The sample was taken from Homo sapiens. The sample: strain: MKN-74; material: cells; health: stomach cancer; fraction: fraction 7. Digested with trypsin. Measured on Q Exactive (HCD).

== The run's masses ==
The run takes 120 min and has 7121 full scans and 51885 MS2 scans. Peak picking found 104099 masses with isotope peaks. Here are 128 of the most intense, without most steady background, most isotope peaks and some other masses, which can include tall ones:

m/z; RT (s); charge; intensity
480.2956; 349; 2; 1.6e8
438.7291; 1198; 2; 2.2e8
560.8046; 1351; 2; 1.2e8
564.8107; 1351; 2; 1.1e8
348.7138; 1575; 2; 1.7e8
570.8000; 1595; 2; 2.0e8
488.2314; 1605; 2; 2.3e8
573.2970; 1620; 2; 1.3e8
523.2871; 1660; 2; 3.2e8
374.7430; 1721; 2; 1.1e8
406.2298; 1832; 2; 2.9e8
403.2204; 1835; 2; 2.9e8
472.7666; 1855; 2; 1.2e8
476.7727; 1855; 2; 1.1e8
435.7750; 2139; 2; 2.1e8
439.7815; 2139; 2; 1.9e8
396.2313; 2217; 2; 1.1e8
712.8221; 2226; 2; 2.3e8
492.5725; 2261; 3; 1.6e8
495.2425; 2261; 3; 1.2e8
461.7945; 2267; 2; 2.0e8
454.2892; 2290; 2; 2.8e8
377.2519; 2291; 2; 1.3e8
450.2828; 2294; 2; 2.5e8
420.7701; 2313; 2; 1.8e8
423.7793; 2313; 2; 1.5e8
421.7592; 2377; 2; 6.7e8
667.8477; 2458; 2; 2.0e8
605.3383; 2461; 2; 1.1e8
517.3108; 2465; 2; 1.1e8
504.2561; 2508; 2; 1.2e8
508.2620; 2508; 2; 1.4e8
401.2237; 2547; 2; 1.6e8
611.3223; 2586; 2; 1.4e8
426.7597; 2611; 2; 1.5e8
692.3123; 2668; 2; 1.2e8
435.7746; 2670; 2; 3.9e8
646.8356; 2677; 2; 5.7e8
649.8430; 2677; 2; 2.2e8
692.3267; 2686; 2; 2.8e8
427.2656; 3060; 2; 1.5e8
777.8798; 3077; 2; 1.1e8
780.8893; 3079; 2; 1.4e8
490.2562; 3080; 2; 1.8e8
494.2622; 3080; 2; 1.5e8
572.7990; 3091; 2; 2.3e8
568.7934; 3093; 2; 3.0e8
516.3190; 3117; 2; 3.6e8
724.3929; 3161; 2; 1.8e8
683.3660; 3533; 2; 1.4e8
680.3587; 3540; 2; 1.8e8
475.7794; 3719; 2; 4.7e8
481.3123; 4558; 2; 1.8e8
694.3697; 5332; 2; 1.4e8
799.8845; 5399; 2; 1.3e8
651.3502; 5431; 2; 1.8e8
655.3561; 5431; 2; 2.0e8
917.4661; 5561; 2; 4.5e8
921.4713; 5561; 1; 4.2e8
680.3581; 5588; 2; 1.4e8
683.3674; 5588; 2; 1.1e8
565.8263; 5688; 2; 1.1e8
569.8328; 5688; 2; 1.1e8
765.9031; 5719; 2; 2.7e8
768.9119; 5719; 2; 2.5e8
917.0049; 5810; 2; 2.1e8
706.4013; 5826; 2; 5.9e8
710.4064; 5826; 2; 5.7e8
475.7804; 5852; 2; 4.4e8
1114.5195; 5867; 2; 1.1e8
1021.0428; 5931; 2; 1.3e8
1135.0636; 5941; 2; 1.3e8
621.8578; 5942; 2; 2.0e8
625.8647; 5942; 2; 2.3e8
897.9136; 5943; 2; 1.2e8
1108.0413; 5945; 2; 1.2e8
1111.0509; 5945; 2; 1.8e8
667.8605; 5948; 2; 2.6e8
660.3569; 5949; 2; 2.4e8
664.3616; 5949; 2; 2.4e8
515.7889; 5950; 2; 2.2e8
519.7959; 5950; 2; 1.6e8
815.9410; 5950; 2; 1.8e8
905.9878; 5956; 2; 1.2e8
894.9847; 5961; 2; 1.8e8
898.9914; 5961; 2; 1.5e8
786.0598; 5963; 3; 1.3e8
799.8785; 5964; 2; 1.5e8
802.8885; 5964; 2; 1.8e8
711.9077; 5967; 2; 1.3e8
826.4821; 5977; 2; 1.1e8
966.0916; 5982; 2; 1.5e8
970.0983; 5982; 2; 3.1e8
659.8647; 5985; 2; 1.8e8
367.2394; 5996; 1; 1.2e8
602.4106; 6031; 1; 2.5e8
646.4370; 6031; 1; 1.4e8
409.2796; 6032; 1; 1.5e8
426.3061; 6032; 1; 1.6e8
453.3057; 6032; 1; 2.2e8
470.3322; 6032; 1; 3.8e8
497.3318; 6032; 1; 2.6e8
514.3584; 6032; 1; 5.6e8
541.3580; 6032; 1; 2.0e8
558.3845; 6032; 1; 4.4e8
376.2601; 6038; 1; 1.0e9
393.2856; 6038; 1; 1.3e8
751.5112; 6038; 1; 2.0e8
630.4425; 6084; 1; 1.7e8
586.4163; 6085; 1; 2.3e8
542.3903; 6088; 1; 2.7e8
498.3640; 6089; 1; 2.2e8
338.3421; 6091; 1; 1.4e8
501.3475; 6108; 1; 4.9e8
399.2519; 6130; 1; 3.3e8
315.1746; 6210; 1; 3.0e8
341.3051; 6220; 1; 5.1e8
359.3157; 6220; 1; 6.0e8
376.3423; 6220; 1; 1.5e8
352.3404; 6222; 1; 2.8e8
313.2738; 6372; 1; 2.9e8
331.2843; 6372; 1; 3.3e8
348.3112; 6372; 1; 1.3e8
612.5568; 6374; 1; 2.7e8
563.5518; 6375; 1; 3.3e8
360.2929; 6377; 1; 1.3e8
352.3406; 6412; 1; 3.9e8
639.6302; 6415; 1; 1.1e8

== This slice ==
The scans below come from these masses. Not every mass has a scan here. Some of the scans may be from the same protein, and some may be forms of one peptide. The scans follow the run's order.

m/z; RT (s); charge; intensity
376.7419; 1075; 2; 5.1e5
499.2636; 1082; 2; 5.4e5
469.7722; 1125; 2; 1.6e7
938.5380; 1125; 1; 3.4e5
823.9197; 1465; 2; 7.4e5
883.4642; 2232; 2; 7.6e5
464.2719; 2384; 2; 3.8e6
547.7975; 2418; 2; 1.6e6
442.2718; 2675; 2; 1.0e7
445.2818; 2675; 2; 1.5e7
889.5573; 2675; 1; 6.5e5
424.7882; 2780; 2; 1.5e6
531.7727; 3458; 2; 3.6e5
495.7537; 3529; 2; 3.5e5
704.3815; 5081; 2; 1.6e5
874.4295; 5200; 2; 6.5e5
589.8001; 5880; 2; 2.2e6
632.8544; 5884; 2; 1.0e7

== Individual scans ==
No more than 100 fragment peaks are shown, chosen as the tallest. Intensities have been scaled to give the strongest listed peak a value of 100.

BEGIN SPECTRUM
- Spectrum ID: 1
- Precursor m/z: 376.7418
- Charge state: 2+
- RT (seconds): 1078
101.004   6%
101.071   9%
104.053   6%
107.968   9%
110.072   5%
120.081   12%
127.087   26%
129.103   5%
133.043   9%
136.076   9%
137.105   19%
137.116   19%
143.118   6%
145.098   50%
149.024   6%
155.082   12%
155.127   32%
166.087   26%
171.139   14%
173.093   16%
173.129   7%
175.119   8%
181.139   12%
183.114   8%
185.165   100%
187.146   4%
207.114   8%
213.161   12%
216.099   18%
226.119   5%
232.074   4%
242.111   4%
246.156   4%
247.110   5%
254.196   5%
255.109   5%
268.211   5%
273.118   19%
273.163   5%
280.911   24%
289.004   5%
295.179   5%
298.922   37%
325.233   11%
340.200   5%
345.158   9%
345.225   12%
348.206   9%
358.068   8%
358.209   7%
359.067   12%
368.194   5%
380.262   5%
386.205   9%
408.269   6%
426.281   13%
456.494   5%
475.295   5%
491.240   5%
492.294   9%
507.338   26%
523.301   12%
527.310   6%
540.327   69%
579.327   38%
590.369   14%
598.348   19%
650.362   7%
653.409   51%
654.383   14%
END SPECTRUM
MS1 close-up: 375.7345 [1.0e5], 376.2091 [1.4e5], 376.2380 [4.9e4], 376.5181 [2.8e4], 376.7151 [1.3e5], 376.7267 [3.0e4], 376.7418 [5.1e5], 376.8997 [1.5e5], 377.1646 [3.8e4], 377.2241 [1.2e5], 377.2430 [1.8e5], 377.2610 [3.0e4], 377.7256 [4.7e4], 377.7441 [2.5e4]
Rank 1: VINTGIK[Label:13C(6)15N(2)] (99%)
Fragment matches: y1 = 155.127, y2 = 268.211, y3 = 325.233, y4 = 426.281, y5 = 540.327, y6 = 653.409, b2 = 213.161, y1-H2O = 137.116, y4-H2O = 408.269, y5-NH3 = 523.301, a2 = 185.165, internal NTG-H2O = 255.109, internal NTG = 273.118, internal INTG = 386.205

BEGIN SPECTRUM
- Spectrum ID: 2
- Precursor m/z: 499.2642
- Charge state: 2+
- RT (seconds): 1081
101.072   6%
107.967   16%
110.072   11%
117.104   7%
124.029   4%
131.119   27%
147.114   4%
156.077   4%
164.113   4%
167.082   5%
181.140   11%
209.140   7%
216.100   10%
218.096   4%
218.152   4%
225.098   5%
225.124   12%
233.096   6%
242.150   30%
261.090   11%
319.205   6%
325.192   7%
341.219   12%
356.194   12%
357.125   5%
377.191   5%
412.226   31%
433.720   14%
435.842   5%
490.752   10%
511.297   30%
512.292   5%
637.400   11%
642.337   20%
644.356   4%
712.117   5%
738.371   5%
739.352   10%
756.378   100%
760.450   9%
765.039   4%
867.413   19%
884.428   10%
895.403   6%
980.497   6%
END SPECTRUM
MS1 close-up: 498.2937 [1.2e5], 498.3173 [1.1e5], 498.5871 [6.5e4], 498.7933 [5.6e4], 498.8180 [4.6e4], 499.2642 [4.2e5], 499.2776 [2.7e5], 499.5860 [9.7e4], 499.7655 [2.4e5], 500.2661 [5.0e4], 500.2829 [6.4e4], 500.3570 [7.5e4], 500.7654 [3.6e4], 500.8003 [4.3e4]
Rank 1: IQNMVSSGR[Label:13C(6)] (99%)
Fragment matches: y1 = 181.140, y3 = 325.192, y4 = 412.226, y5 = 511.297, y6 = 642.337, y7 = 756.378, y8 = 884.428, b2 = 242.150, b3 = 356.194, y1-NH3 = 164.113, y7-H2O = 738.371, y7-NH3 = 739.352, y8-NH3 = 867.413, y8-H2O++ = 433.720, b2-NH3 = 225.124, precursor-NH3++ = 490.752, imm Q = 101.072

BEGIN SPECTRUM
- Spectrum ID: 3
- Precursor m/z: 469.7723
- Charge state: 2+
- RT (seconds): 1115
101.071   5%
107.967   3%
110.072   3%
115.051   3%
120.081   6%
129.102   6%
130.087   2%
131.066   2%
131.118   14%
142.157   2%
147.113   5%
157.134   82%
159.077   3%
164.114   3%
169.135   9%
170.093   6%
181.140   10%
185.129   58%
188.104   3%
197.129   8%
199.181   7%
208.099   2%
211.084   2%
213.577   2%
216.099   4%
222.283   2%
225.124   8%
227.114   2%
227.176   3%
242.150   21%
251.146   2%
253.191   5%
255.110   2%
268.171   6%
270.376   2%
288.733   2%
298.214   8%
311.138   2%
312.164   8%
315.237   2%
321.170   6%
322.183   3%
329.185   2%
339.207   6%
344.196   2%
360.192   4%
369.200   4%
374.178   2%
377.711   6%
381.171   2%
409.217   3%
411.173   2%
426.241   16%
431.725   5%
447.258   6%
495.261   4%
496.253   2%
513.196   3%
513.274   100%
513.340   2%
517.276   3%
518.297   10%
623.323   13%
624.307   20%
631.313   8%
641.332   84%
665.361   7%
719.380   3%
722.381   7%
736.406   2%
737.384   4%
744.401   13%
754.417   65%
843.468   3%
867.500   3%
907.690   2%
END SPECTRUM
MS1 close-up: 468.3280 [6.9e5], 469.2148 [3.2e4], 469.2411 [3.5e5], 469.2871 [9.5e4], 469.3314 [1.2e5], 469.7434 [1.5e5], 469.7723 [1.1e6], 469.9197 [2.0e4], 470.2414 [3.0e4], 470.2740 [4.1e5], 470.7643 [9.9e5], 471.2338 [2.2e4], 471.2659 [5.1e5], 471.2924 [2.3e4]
Rank 1: ALLQSSASR[Label:13C(6)] (99%)
Fragment matches: y1 = 181.140, y2 = 268.171, y3 = 339.207, y4 = 426.241, y5 = 513.274, y6 = 641.332, y6++ = 321.170, y7 = 754.417, y7++ = 377.711, y8 = 867.500, b2 = 185.129, b3 = 298.214, y1-NH3 = 164.114, y2-NH3 = 251.146, y3-NH3 = 322.183, y4-NH3 = 409.217, y5-H2O = 495.261, y6-H2O = 623.323, y6-NH3 = 624.307, y6-H2O++ = 312.164, y7-H2O = 736.406, y7-NH3 = 737.384, y7-NH3++ = 369.200, a2 = 157.134, internal SA = 159.077, internal QS-CO = 188.104, internal LL-CO = 199.181, internal QS = 216.099, internal LL = 227.176, internal LQ = 242.150, internal LQS = 329.185, imm Q = 101.071

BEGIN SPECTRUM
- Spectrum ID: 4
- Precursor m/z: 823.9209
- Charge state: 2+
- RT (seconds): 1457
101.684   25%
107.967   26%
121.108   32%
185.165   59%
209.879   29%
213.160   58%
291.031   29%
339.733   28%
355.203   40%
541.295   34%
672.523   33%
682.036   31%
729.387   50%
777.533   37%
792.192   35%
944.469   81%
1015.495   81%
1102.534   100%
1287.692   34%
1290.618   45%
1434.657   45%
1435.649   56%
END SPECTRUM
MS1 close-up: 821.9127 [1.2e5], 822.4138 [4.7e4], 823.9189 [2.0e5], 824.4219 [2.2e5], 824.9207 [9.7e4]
Rank 1: VLGSSTSATNSTSVSSR[Label:13C(6)] (99%)
Fragment matches: y3 = 355.203, y5 = 541.295, y7 = 729.387, y9 = 944.469, y10 = 1015.495, y11 = 1102.534, y13 = 1290.618, y15 = 1434.657, b2 = 213.160, a2 = 185.165, y15 13C = 1435.649

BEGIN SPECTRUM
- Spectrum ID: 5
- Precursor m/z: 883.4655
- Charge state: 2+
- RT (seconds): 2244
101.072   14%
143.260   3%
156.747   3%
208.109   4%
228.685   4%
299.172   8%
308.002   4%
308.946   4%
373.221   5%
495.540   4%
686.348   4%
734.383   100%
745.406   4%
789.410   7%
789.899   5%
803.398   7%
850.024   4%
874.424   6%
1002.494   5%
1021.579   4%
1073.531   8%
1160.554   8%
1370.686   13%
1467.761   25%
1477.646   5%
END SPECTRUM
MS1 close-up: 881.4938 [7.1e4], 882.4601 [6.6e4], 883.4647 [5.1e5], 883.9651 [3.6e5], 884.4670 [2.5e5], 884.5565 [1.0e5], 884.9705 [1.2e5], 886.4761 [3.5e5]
Rank 1: VAQPPLSAQATGSGQPTR (90%)
Fragment matches: y3 = 373.221, y8 = 803.398, y9 = 874.424, y10 = 1002.494, y11 = 1073.531, y12 = 1160.554, y14 = 1370.686, y15 = 1467.761, y15++ = 734.383, b3 = 299.172, y16-H2O++ = 789.410, y16-NH3++ = 789.899, imm Q = 101.072

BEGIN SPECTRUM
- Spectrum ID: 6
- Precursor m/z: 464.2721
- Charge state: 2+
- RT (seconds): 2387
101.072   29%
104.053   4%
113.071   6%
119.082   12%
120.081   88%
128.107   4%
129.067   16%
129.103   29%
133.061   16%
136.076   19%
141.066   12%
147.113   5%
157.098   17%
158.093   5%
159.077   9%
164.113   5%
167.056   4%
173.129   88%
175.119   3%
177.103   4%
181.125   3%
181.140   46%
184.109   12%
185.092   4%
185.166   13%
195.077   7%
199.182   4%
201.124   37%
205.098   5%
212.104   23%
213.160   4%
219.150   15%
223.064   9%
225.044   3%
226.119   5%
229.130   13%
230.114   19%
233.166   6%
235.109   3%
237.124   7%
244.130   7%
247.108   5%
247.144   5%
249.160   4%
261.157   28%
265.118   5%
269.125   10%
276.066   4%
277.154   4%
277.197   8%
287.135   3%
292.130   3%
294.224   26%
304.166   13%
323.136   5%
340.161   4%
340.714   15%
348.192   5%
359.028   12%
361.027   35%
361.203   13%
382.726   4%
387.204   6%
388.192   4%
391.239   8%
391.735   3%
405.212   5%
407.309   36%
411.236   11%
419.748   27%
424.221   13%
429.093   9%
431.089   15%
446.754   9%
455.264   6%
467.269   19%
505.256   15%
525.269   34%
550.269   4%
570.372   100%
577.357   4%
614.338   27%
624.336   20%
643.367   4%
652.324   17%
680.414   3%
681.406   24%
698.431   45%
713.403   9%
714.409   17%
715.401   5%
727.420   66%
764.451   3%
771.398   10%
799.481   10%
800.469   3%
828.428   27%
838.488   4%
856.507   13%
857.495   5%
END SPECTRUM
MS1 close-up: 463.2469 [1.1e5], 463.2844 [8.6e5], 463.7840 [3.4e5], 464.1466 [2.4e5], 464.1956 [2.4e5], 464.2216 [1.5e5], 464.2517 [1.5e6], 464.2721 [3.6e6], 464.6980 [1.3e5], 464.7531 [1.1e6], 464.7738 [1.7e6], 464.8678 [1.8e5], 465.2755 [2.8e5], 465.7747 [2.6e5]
Rank 1: AGTQYLLR[Label:13C(6)] (99%)
Fragment matches: y1 = 181.140, y2 = 294.224, y3 = 407.309, y4 = 570.372, y5 = 698.431, y6 = 799.481, y7 = 856.507, b2 = 129.067, b3 = 230.114, y1-NH3 = 164.113, y2-NH3 = 277.197, y5-NH3 = 681.406, y6-H2O++ = 391.239, y7-H2O = 838.488, y7-H2O++ = 419.748, b3-H2O = 212.104, b4-H2O = 340.161, a2 = 101.072, precursor-H2O++ = 455.264, internal GTQ-H2O = 269.125, internal GTQ = 287.135, internal QYL = 405.212, imm Y = 136.076

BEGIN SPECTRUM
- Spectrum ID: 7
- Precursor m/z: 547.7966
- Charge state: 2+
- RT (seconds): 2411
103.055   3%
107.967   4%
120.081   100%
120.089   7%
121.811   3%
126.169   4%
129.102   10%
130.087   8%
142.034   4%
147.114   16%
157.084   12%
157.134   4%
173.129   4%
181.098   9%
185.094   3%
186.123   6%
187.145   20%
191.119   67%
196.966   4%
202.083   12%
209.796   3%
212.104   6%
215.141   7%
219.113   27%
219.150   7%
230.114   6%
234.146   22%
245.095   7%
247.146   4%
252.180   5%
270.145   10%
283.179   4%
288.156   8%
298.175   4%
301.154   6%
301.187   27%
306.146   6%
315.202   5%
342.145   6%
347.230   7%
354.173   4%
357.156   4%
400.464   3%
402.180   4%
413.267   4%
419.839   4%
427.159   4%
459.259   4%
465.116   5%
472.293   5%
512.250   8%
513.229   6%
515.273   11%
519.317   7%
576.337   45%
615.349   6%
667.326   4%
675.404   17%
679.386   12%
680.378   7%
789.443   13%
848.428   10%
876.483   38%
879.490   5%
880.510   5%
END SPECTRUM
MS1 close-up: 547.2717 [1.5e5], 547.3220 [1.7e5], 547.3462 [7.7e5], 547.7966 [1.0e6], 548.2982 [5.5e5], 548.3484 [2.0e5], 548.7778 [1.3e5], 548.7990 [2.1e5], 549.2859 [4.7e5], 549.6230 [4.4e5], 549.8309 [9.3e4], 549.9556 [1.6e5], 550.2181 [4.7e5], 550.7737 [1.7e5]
Rank 1: AFSNVGTAISK (99%)
Fragment matches: y1 = 147.114, y2 = 234.146, y3 = 347.230, y5 = 519.317, y6 = 576.337, y7 = 675.404, y8 = 789.443, y9 = 876.483, b2 = 219.113, b3 = 306.146, y1-H2O = 129.102, y1-NH3 = 130.087, b4-H2O = 402.180, a2 = 191.119, internal SN = 202.083, internal GTA-H2O = 212.104, internal GTA = 230.114, internal SNV = 301.154, imm F = 120.081

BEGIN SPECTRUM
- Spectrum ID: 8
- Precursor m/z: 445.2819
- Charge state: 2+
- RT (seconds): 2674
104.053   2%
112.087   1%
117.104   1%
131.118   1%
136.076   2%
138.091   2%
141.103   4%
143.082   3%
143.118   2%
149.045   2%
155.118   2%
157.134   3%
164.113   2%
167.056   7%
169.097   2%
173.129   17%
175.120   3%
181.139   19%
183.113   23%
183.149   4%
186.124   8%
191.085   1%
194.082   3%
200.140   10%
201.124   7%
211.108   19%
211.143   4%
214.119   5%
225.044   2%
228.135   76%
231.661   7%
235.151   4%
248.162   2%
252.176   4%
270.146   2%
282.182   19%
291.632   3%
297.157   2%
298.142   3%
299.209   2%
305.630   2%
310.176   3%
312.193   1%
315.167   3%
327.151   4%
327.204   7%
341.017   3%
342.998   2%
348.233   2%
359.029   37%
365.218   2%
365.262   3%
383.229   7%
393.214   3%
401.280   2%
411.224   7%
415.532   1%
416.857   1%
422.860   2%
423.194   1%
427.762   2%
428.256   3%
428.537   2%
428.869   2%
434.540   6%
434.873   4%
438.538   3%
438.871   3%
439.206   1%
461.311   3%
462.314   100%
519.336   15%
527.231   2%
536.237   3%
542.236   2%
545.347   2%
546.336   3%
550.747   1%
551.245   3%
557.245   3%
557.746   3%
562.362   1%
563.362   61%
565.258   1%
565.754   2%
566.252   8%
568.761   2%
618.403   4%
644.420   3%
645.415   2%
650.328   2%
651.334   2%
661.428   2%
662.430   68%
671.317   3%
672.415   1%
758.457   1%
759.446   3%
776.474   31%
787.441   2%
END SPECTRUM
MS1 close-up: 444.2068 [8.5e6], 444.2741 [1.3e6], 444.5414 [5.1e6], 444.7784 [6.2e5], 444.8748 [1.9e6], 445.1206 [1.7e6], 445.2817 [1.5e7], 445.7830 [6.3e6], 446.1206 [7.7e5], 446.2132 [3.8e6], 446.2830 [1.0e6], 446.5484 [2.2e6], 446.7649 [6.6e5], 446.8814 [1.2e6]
Rank 1: LNVTPLAR[Label:13C(6)] (99%)
Fragment matches: y1 = 181.139, y2 = 252.176, y3 = 365.262, y4 = 462.314, y4++ = 231.661, y5 = 563.362, y5++ = 282.182, y6 = 662.430, y7 = 776.474, b2 = 228.135, b3 = 327.204, b4 = 428.256, y1-NH3 = 164.113, y2-NH3 = 235.151, y3-NH3 = 348.233, y5-H2O = 545.347, y5-NH3 = 546.336, y6-H2O = 644.420, y7-H2O = 758.457, y7-NH3 = 759.446, b2-NH3 = 211.108, b3-NH3 = 310.176, b4-NH3 = 411.224, a2 = 200.140, a3 = 299.209, internal VT-CO = 173.129, internal VT-H2O = 183.113, internal PL-CO = 183.149, internal NV-CO = 186.124, internal VT = 201.124, internal PL = 211.143, internal NV = 214.119, internal NVT-H2O = 297.157, internal TPL = 312.193, internal NVT = 315.167, internal TPLA = 383.229

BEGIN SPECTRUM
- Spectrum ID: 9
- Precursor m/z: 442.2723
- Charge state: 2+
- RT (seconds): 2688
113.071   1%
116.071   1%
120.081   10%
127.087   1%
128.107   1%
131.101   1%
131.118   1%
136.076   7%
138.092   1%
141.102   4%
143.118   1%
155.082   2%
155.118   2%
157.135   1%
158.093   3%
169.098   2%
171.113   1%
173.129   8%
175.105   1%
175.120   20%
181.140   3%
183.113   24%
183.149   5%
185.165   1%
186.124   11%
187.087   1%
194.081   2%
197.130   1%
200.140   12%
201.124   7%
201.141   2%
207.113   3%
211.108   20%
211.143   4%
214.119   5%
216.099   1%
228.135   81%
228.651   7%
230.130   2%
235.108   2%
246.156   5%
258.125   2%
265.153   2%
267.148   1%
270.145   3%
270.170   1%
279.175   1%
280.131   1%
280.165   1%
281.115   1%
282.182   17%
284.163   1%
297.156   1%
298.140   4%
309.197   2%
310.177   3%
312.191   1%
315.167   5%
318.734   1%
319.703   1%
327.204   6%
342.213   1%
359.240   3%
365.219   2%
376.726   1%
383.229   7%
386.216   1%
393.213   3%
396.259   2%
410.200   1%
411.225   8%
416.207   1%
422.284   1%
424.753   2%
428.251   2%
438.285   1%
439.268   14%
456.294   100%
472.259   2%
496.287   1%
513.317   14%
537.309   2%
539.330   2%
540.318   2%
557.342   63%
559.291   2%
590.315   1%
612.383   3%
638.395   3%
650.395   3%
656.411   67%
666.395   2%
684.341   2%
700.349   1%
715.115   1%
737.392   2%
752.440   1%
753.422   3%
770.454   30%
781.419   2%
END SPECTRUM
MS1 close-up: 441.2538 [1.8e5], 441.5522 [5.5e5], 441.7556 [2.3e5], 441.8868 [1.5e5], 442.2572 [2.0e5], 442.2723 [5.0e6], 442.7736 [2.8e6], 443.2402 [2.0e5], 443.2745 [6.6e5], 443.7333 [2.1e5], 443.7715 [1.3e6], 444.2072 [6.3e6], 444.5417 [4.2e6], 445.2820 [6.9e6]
Against scan 8, the neutral mass is about 6.02 Da lighter. The peaks in common include scan 8's b2, b3 and b4. Shifted by that mass, divided by the ion's charge: scan 8's y1 to 175.120, y2 to 246.156, y3 to 359.240, y4 to 456.294, y4++ to 228.651.
Rank 1: LNVTPLAR (99%)
Fragment matches: y1 = 175.120, y2 = 246.156, y3 = 359.240, y4 = 456.294, y4++ = 228.651, y5 = 557.342, y5++ = 279.175, y6 = 656.411, y7 = 770.454, b2 = 228.135, b3 = 327.204, b4 = 428.251, b6 = 638.395, y1-NH3 = 158.093, y3-NH3 = 342.213, y4-H2O = 438.285, y4-NH3 = 439.268, y5-H2O = 539.330, y5-NH3 = 540.318, y5-H2O++ = 270.170, y6-H2O++ = 319.703, y7-H2O = 752.440, y7-NH3 = 753.422, y7-H2O++ = 376.726, b2-NH3 = 211.108, b3-NH3 = 310.177, b4-NH3 = 411.225, a2 = 200.140, internal VT-CO = 173.129, internal VT-H2O = 183.113, internal PL-CO = 183.149, internal NV-CO = 186.124, internal VT = 201.124, internal PL = 211.143, internal NV = 214.119, internal PLA = 282.182, internal NVT-H2O = 297.156, internal TPL = 312.191, internal NVT = 315.167, internal TPLA = 383.229, a2 13C = 201.141

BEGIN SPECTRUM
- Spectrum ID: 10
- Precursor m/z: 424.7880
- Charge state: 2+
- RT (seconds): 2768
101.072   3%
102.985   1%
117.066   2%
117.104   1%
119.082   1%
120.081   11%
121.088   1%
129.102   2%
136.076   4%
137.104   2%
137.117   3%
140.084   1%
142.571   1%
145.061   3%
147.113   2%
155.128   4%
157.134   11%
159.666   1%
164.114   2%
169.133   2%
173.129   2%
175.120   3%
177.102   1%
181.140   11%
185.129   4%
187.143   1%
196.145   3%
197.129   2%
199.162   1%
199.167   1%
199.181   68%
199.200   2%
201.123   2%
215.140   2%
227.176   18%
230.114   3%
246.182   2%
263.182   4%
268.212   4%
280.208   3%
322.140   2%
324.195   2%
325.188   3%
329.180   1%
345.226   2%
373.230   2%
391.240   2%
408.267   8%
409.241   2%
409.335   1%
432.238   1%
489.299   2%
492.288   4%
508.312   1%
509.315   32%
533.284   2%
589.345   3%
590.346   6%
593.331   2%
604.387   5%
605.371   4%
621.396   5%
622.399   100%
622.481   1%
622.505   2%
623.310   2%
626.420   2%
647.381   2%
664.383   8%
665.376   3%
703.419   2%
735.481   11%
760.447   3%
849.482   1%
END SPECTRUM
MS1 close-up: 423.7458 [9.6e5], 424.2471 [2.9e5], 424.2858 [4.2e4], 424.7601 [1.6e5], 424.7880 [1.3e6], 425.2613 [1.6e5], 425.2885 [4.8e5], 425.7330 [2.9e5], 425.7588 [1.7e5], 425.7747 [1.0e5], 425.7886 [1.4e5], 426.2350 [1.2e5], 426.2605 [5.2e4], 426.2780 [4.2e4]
Rank 1: LIITQVR[Label:13C(6)] (85%); LLLTQVR[Label:13C(6)] (10%)
The I/L forms fit the peaks equally well.
Fragment matches (top candidate): y1 = 181.140, y2 = 280.208, y3 = 408.267, y4 = 509.315, y5 = 622.399, y6 = 735.481, b2 = 227.176, y1-NH3 = 164.114, y2-NH3 = 263.182, y3-NH3 = 391.240, y4-NH3 = 492.288, y5-H2O = 604.387, y5-NH3 = 605.371, a2 = 199.181, internal IT-CO = 187.143, internal IT-H2O = 197.129, internal IT = 215.140, internal TQ = 230.114, internal TQV = 329.180, imm Q = 101.072

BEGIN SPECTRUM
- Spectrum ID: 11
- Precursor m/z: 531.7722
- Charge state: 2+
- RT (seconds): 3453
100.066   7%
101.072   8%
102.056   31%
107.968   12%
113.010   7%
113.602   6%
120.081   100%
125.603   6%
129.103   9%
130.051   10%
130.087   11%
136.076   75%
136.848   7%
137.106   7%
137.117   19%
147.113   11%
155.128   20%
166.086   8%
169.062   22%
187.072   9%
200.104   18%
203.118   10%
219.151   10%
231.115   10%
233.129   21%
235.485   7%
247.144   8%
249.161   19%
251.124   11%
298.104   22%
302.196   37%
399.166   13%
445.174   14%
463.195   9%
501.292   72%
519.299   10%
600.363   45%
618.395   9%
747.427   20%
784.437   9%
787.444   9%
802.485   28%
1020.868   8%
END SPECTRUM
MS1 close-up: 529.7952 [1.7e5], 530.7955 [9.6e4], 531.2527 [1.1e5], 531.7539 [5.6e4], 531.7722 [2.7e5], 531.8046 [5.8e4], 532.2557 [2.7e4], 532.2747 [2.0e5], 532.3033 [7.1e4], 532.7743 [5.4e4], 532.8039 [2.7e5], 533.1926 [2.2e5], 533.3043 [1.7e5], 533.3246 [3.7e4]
Rank 1: EGEFVAQFK[Label:13C(6)15N(2)] (99%)
Fragment matches: y1 = 155.128, y2 = 302.196, y4 = 501.292, y5 = 600.363, y6 = 747.427, b2 = 187.072, y1-H2O = 137.117, b2-H2O = 169.062, b3-H2O = 298.104, b4-H2O = 445.174, a1 = 102.056, internal AQ = 200.104, internal FV-CO = 219.151, internal FV = 247.144, imm Q = 101.072, imm F = 120.081

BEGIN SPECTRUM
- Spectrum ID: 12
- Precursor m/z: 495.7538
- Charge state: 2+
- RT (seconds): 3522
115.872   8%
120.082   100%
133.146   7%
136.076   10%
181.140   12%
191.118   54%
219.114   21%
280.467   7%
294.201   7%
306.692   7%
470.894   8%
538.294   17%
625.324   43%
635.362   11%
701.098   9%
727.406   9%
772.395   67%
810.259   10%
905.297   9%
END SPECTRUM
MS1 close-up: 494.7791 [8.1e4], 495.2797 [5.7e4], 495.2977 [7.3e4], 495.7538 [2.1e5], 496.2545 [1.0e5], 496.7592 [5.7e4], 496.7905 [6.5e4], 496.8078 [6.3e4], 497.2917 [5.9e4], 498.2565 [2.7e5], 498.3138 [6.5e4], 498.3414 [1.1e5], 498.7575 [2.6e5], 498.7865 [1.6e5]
Rank 1: AFFSEVER[Label:13C(6)] (99%)
Fragment matches: y1 = 181.140, y4 = 538.294, y5 = 625.324, y6 = 772.395, b2 = 219.114, a2 = 191.118, imm F = 120.082

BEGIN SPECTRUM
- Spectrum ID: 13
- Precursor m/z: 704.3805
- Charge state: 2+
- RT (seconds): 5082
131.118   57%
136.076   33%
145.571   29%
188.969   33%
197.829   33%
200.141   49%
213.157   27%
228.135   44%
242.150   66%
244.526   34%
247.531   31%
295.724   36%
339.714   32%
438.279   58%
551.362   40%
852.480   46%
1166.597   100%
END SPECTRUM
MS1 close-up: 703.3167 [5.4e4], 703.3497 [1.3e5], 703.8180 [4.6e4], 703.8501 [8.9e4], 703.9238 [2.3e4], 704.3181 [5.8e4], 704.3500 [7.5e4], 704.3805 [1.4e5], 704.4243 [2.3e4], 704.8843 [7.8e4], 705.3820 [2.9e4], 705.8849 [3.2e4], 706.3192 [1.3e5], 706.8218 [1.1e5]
Rank 1: IQQDADSVITVGR[Label:13C(6)] (70%); none of these (30%)
Fragment matches: y4 = 438.279, y5 = 551.362, y8 = 852.480, y11 = 1166.597, b2 = 242.150

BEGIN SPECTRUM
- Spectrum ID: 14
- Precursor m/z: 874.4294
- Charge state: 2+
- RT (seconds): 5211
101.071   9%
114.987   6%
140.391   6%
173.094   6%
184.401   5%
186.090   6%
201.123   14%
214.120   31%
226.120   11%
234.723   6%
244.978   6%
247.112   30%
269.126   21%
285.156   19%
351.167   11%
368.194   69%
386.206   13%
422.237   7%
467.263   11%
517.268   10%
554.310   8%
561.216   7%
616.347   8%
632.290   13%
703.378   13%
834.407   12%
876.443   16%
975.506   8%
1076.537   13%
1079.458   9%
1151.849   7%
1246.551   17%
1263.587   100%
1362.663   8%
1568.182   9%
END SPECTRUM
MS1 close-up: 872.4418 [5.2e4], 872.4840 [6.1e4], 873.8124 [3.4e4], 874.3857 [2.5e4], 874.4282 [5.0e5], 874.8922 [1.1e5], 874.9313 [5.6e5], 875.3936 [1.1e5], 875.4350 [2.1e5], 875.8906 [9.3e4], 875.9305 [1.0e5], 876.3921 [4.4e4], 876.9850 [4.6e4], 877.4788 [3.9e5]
Rank 1: VNATVPSNMMSVNGQAK (99%)
Fragment matches: y5 = 517.268, y6 = 616.347, y7 = 703.378, y8 = 834.407, y12 = 1263.587, y12++ = 632.290, y13 = 1362.663, b2 = 214.120, b3 = 285.156, b4 = 386.206, y2-NH3 = 201.123, y12-NH3 = 1246.551, b4-H2O = 368.194, b5-H2O = 467.263, internal AT = 173.094, internal NA = 186.090, internal PSNMM = 561.216, imm Q = 101.071

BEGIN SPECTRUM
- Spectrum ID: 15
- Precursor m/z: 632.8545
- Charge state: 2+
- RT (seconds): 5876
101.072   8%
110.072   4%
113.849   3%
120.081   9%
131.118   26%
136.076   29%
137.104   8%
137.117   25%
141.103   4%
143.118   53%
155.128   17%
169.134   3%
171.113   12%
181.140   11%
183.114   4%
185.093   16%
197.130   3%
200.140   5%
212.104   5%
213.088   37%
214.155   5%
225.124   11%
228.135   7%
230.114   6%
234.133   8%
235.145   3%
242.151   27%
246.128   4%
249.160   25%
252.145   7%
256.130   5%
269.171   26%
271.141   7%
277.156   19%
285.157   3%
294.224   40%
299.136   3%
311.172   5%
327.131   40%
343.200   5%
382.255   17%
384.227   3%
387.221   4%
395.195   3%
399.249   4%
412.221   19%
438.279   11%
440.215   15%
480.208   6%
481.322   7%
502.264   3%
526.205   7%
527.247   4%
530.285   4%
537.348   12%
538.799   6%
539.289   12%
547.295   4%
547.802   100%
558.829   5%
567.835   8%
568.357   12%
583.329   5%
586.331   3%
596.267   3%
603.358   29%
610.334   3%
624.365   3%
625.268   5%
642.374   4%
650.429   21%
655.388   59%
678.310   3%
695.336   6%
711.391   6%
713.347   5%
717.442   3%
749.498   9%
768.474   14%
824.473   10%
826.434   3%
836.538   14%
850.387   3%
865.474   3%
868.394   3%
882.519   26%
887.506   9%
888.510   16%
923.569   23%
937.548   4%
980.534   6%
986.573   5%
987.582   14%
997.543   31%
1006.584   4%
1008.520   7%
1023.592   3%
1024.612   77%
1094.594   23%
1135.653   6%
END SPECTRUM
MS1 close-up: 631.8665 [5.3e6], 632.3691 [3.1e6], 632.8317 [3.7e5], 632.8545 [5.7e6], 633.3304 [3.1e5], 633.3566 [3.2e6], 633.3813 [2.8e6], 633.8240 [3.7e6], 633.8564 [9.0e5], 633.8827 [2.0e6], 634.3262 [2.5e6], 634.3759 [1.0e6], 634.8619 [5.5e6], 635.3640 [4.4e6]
Rank 1: GLPDNISSVLNK[Label:13C(6)15N(2)] (99%)
Fragment matches: y1 = 155.128, y2 = 269.171, y3 = 382.255, y4 = 481.322, y5 = 568.357, y6 = 655.388, y7 = 768.474, y8 = 882.519, y9 = 997.543, y10 = 1094.594, y10++ = 547.802, b2 = 171.113, y1-H2O = 137.117, y2-NH3 = 252.145, y10-H2O++ = 538.799, y10-NH3++ = 539.289, b5-NH3 = 480.208, a2 = 143.118, internal PDN = 327.131, internal LPDN = 440.215, internal PDNIS = 527.247

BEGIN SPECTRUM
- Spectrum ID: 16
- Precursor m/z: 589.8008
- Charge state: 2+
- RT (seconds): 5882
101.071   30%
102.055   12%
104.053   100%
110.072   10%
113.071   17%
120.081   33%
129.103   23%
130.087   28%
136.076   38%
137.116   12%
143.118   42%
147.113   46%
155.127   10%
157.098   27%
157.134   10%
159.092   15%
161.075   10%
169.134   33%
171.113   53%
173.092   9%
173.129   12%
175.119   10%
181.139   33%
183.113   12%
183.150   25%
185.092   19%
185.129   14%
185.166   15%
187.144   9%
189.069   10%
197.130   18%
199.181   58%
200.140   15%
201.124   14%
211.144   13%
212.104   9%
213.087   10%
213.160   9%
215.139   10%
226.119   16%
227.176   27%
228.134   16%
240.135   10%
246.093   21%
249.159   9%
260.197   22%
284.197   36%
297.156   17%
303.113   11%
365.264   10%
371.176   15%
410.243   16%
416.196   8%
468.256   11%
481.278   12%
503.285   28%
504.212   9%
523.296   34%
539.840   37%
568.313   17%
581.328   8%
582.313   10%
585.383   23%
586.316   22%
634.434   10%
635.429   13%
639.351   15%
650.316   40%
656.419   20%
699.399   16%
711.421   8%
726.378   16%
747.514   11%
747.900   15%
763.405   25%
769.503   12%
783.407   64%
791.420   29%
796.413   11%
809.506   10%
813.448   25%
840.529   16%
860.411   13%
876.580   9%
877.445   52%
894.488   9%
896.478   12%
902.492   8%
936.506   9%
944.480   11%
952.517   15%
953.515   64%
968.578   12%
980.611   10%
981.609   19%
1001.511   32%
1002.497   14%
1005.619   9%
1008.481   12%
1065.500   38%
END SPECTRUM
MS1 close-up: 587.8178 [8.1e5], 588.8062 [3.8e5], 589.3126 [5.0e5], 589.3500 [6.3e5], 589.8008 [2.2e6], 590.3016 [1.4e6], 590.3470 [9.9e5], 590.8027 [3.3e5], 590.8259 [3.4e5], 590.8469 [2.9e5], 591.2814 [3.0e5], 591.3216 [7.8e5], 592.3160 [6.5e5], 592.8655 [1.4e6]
Rank 1: LGMNLM[Oxidation]NELK (99%)
Fragment matches: y1 = 147.113, y2 = 260.197, y4 = 503.285, y5 = 650.316, y6 = 763.405, y7 = 877.445, y8 = 1008.481, y9 = 1065.500, b2 = 171.113, b4 = 416.196, y1-H2O = 129.103, y1-NH3 = 130.087, y5-CH4SO = 586.316, y7-CH4SO = 813.448, y7-NH3 = 860.411, y9-CH4SO = 1001.511, a2 = 143.118, internal GMN = 303.113, internal LM[Oxidation]NE = 504.212, imm E = 102.055, imm M = 104.053

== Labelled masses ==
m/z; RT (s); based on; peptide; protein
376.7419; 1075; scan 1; VINTGIK[Label:13C(6)15N(2)]; NSUN2
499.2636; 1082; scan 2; IQNMVSSGR[Label:13C(6)]; MTHFD1L
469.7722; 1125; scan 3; ALLQSSASR[Label:13C(6)]; PA2G4
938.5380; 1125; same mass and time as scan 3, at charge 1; ALLQSSASR[Label:13C(6)]; PA2G4
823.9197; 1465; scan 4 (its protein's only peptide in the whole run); VLGSSTSATNSTSVSSR[Label:13C(6)]; PCLAF (rests on one peptide)
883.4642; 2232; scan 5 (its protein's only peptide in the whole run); VAQPPLSAQATGSGQPTR; ZNF598 (rests on one peptide)
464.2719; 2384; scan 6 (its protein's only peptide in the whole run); AGTQYLLR[Label:13C(6)]; SERPINB9 (rests on one peptide)
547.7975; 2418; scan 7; AFSNVGTAISK; TPD52L1
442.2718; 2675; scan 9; LNVTPLAR; ACAT1
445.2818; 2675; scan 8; LNVTPLAR[Label:13C(6)]; ACAT1
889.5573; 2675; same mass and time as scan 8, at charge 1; LNVTPLAR[Label:13C(6)]; ACAT1
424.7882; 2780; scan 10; LIITQVR[Label:13C(6)]; LRPPRC (or a close relative)
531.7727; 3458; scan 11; EGEFVAQFK[Label:13C(6)15N(2)]; PA2G4
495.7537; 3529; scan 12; AFFSEVER[Label:13C(6)]; PA2G4
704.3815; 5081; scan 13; IQQDADSVITVGR[Label:13C(6)] (uncertain); ACBD3, if the peptide is right
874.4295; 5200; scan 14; VNATVPSNMMSVNGQAK; ACBD3
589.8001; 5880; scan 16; LGMNLM[Oxidation]NELK; TPD52L1
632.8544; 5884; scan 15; GLPDNISSVLNK[Label:13C(6)15N(2)]; UGP2

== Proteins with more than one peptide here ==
- Scans 3, 11 and 12: 3 peptides of Proliferation-associated protein 2G4 (PA2G4, Q9UQ80). These scans cover residues 264-271, 312-320 and 356-364 of its 394 residues.
- Scans 7 and 16: 2 peptides of Tumor protein D53 (TPD52L1, Q16890). These scans cover residues 71-80 and 113-123 of its 204 residues.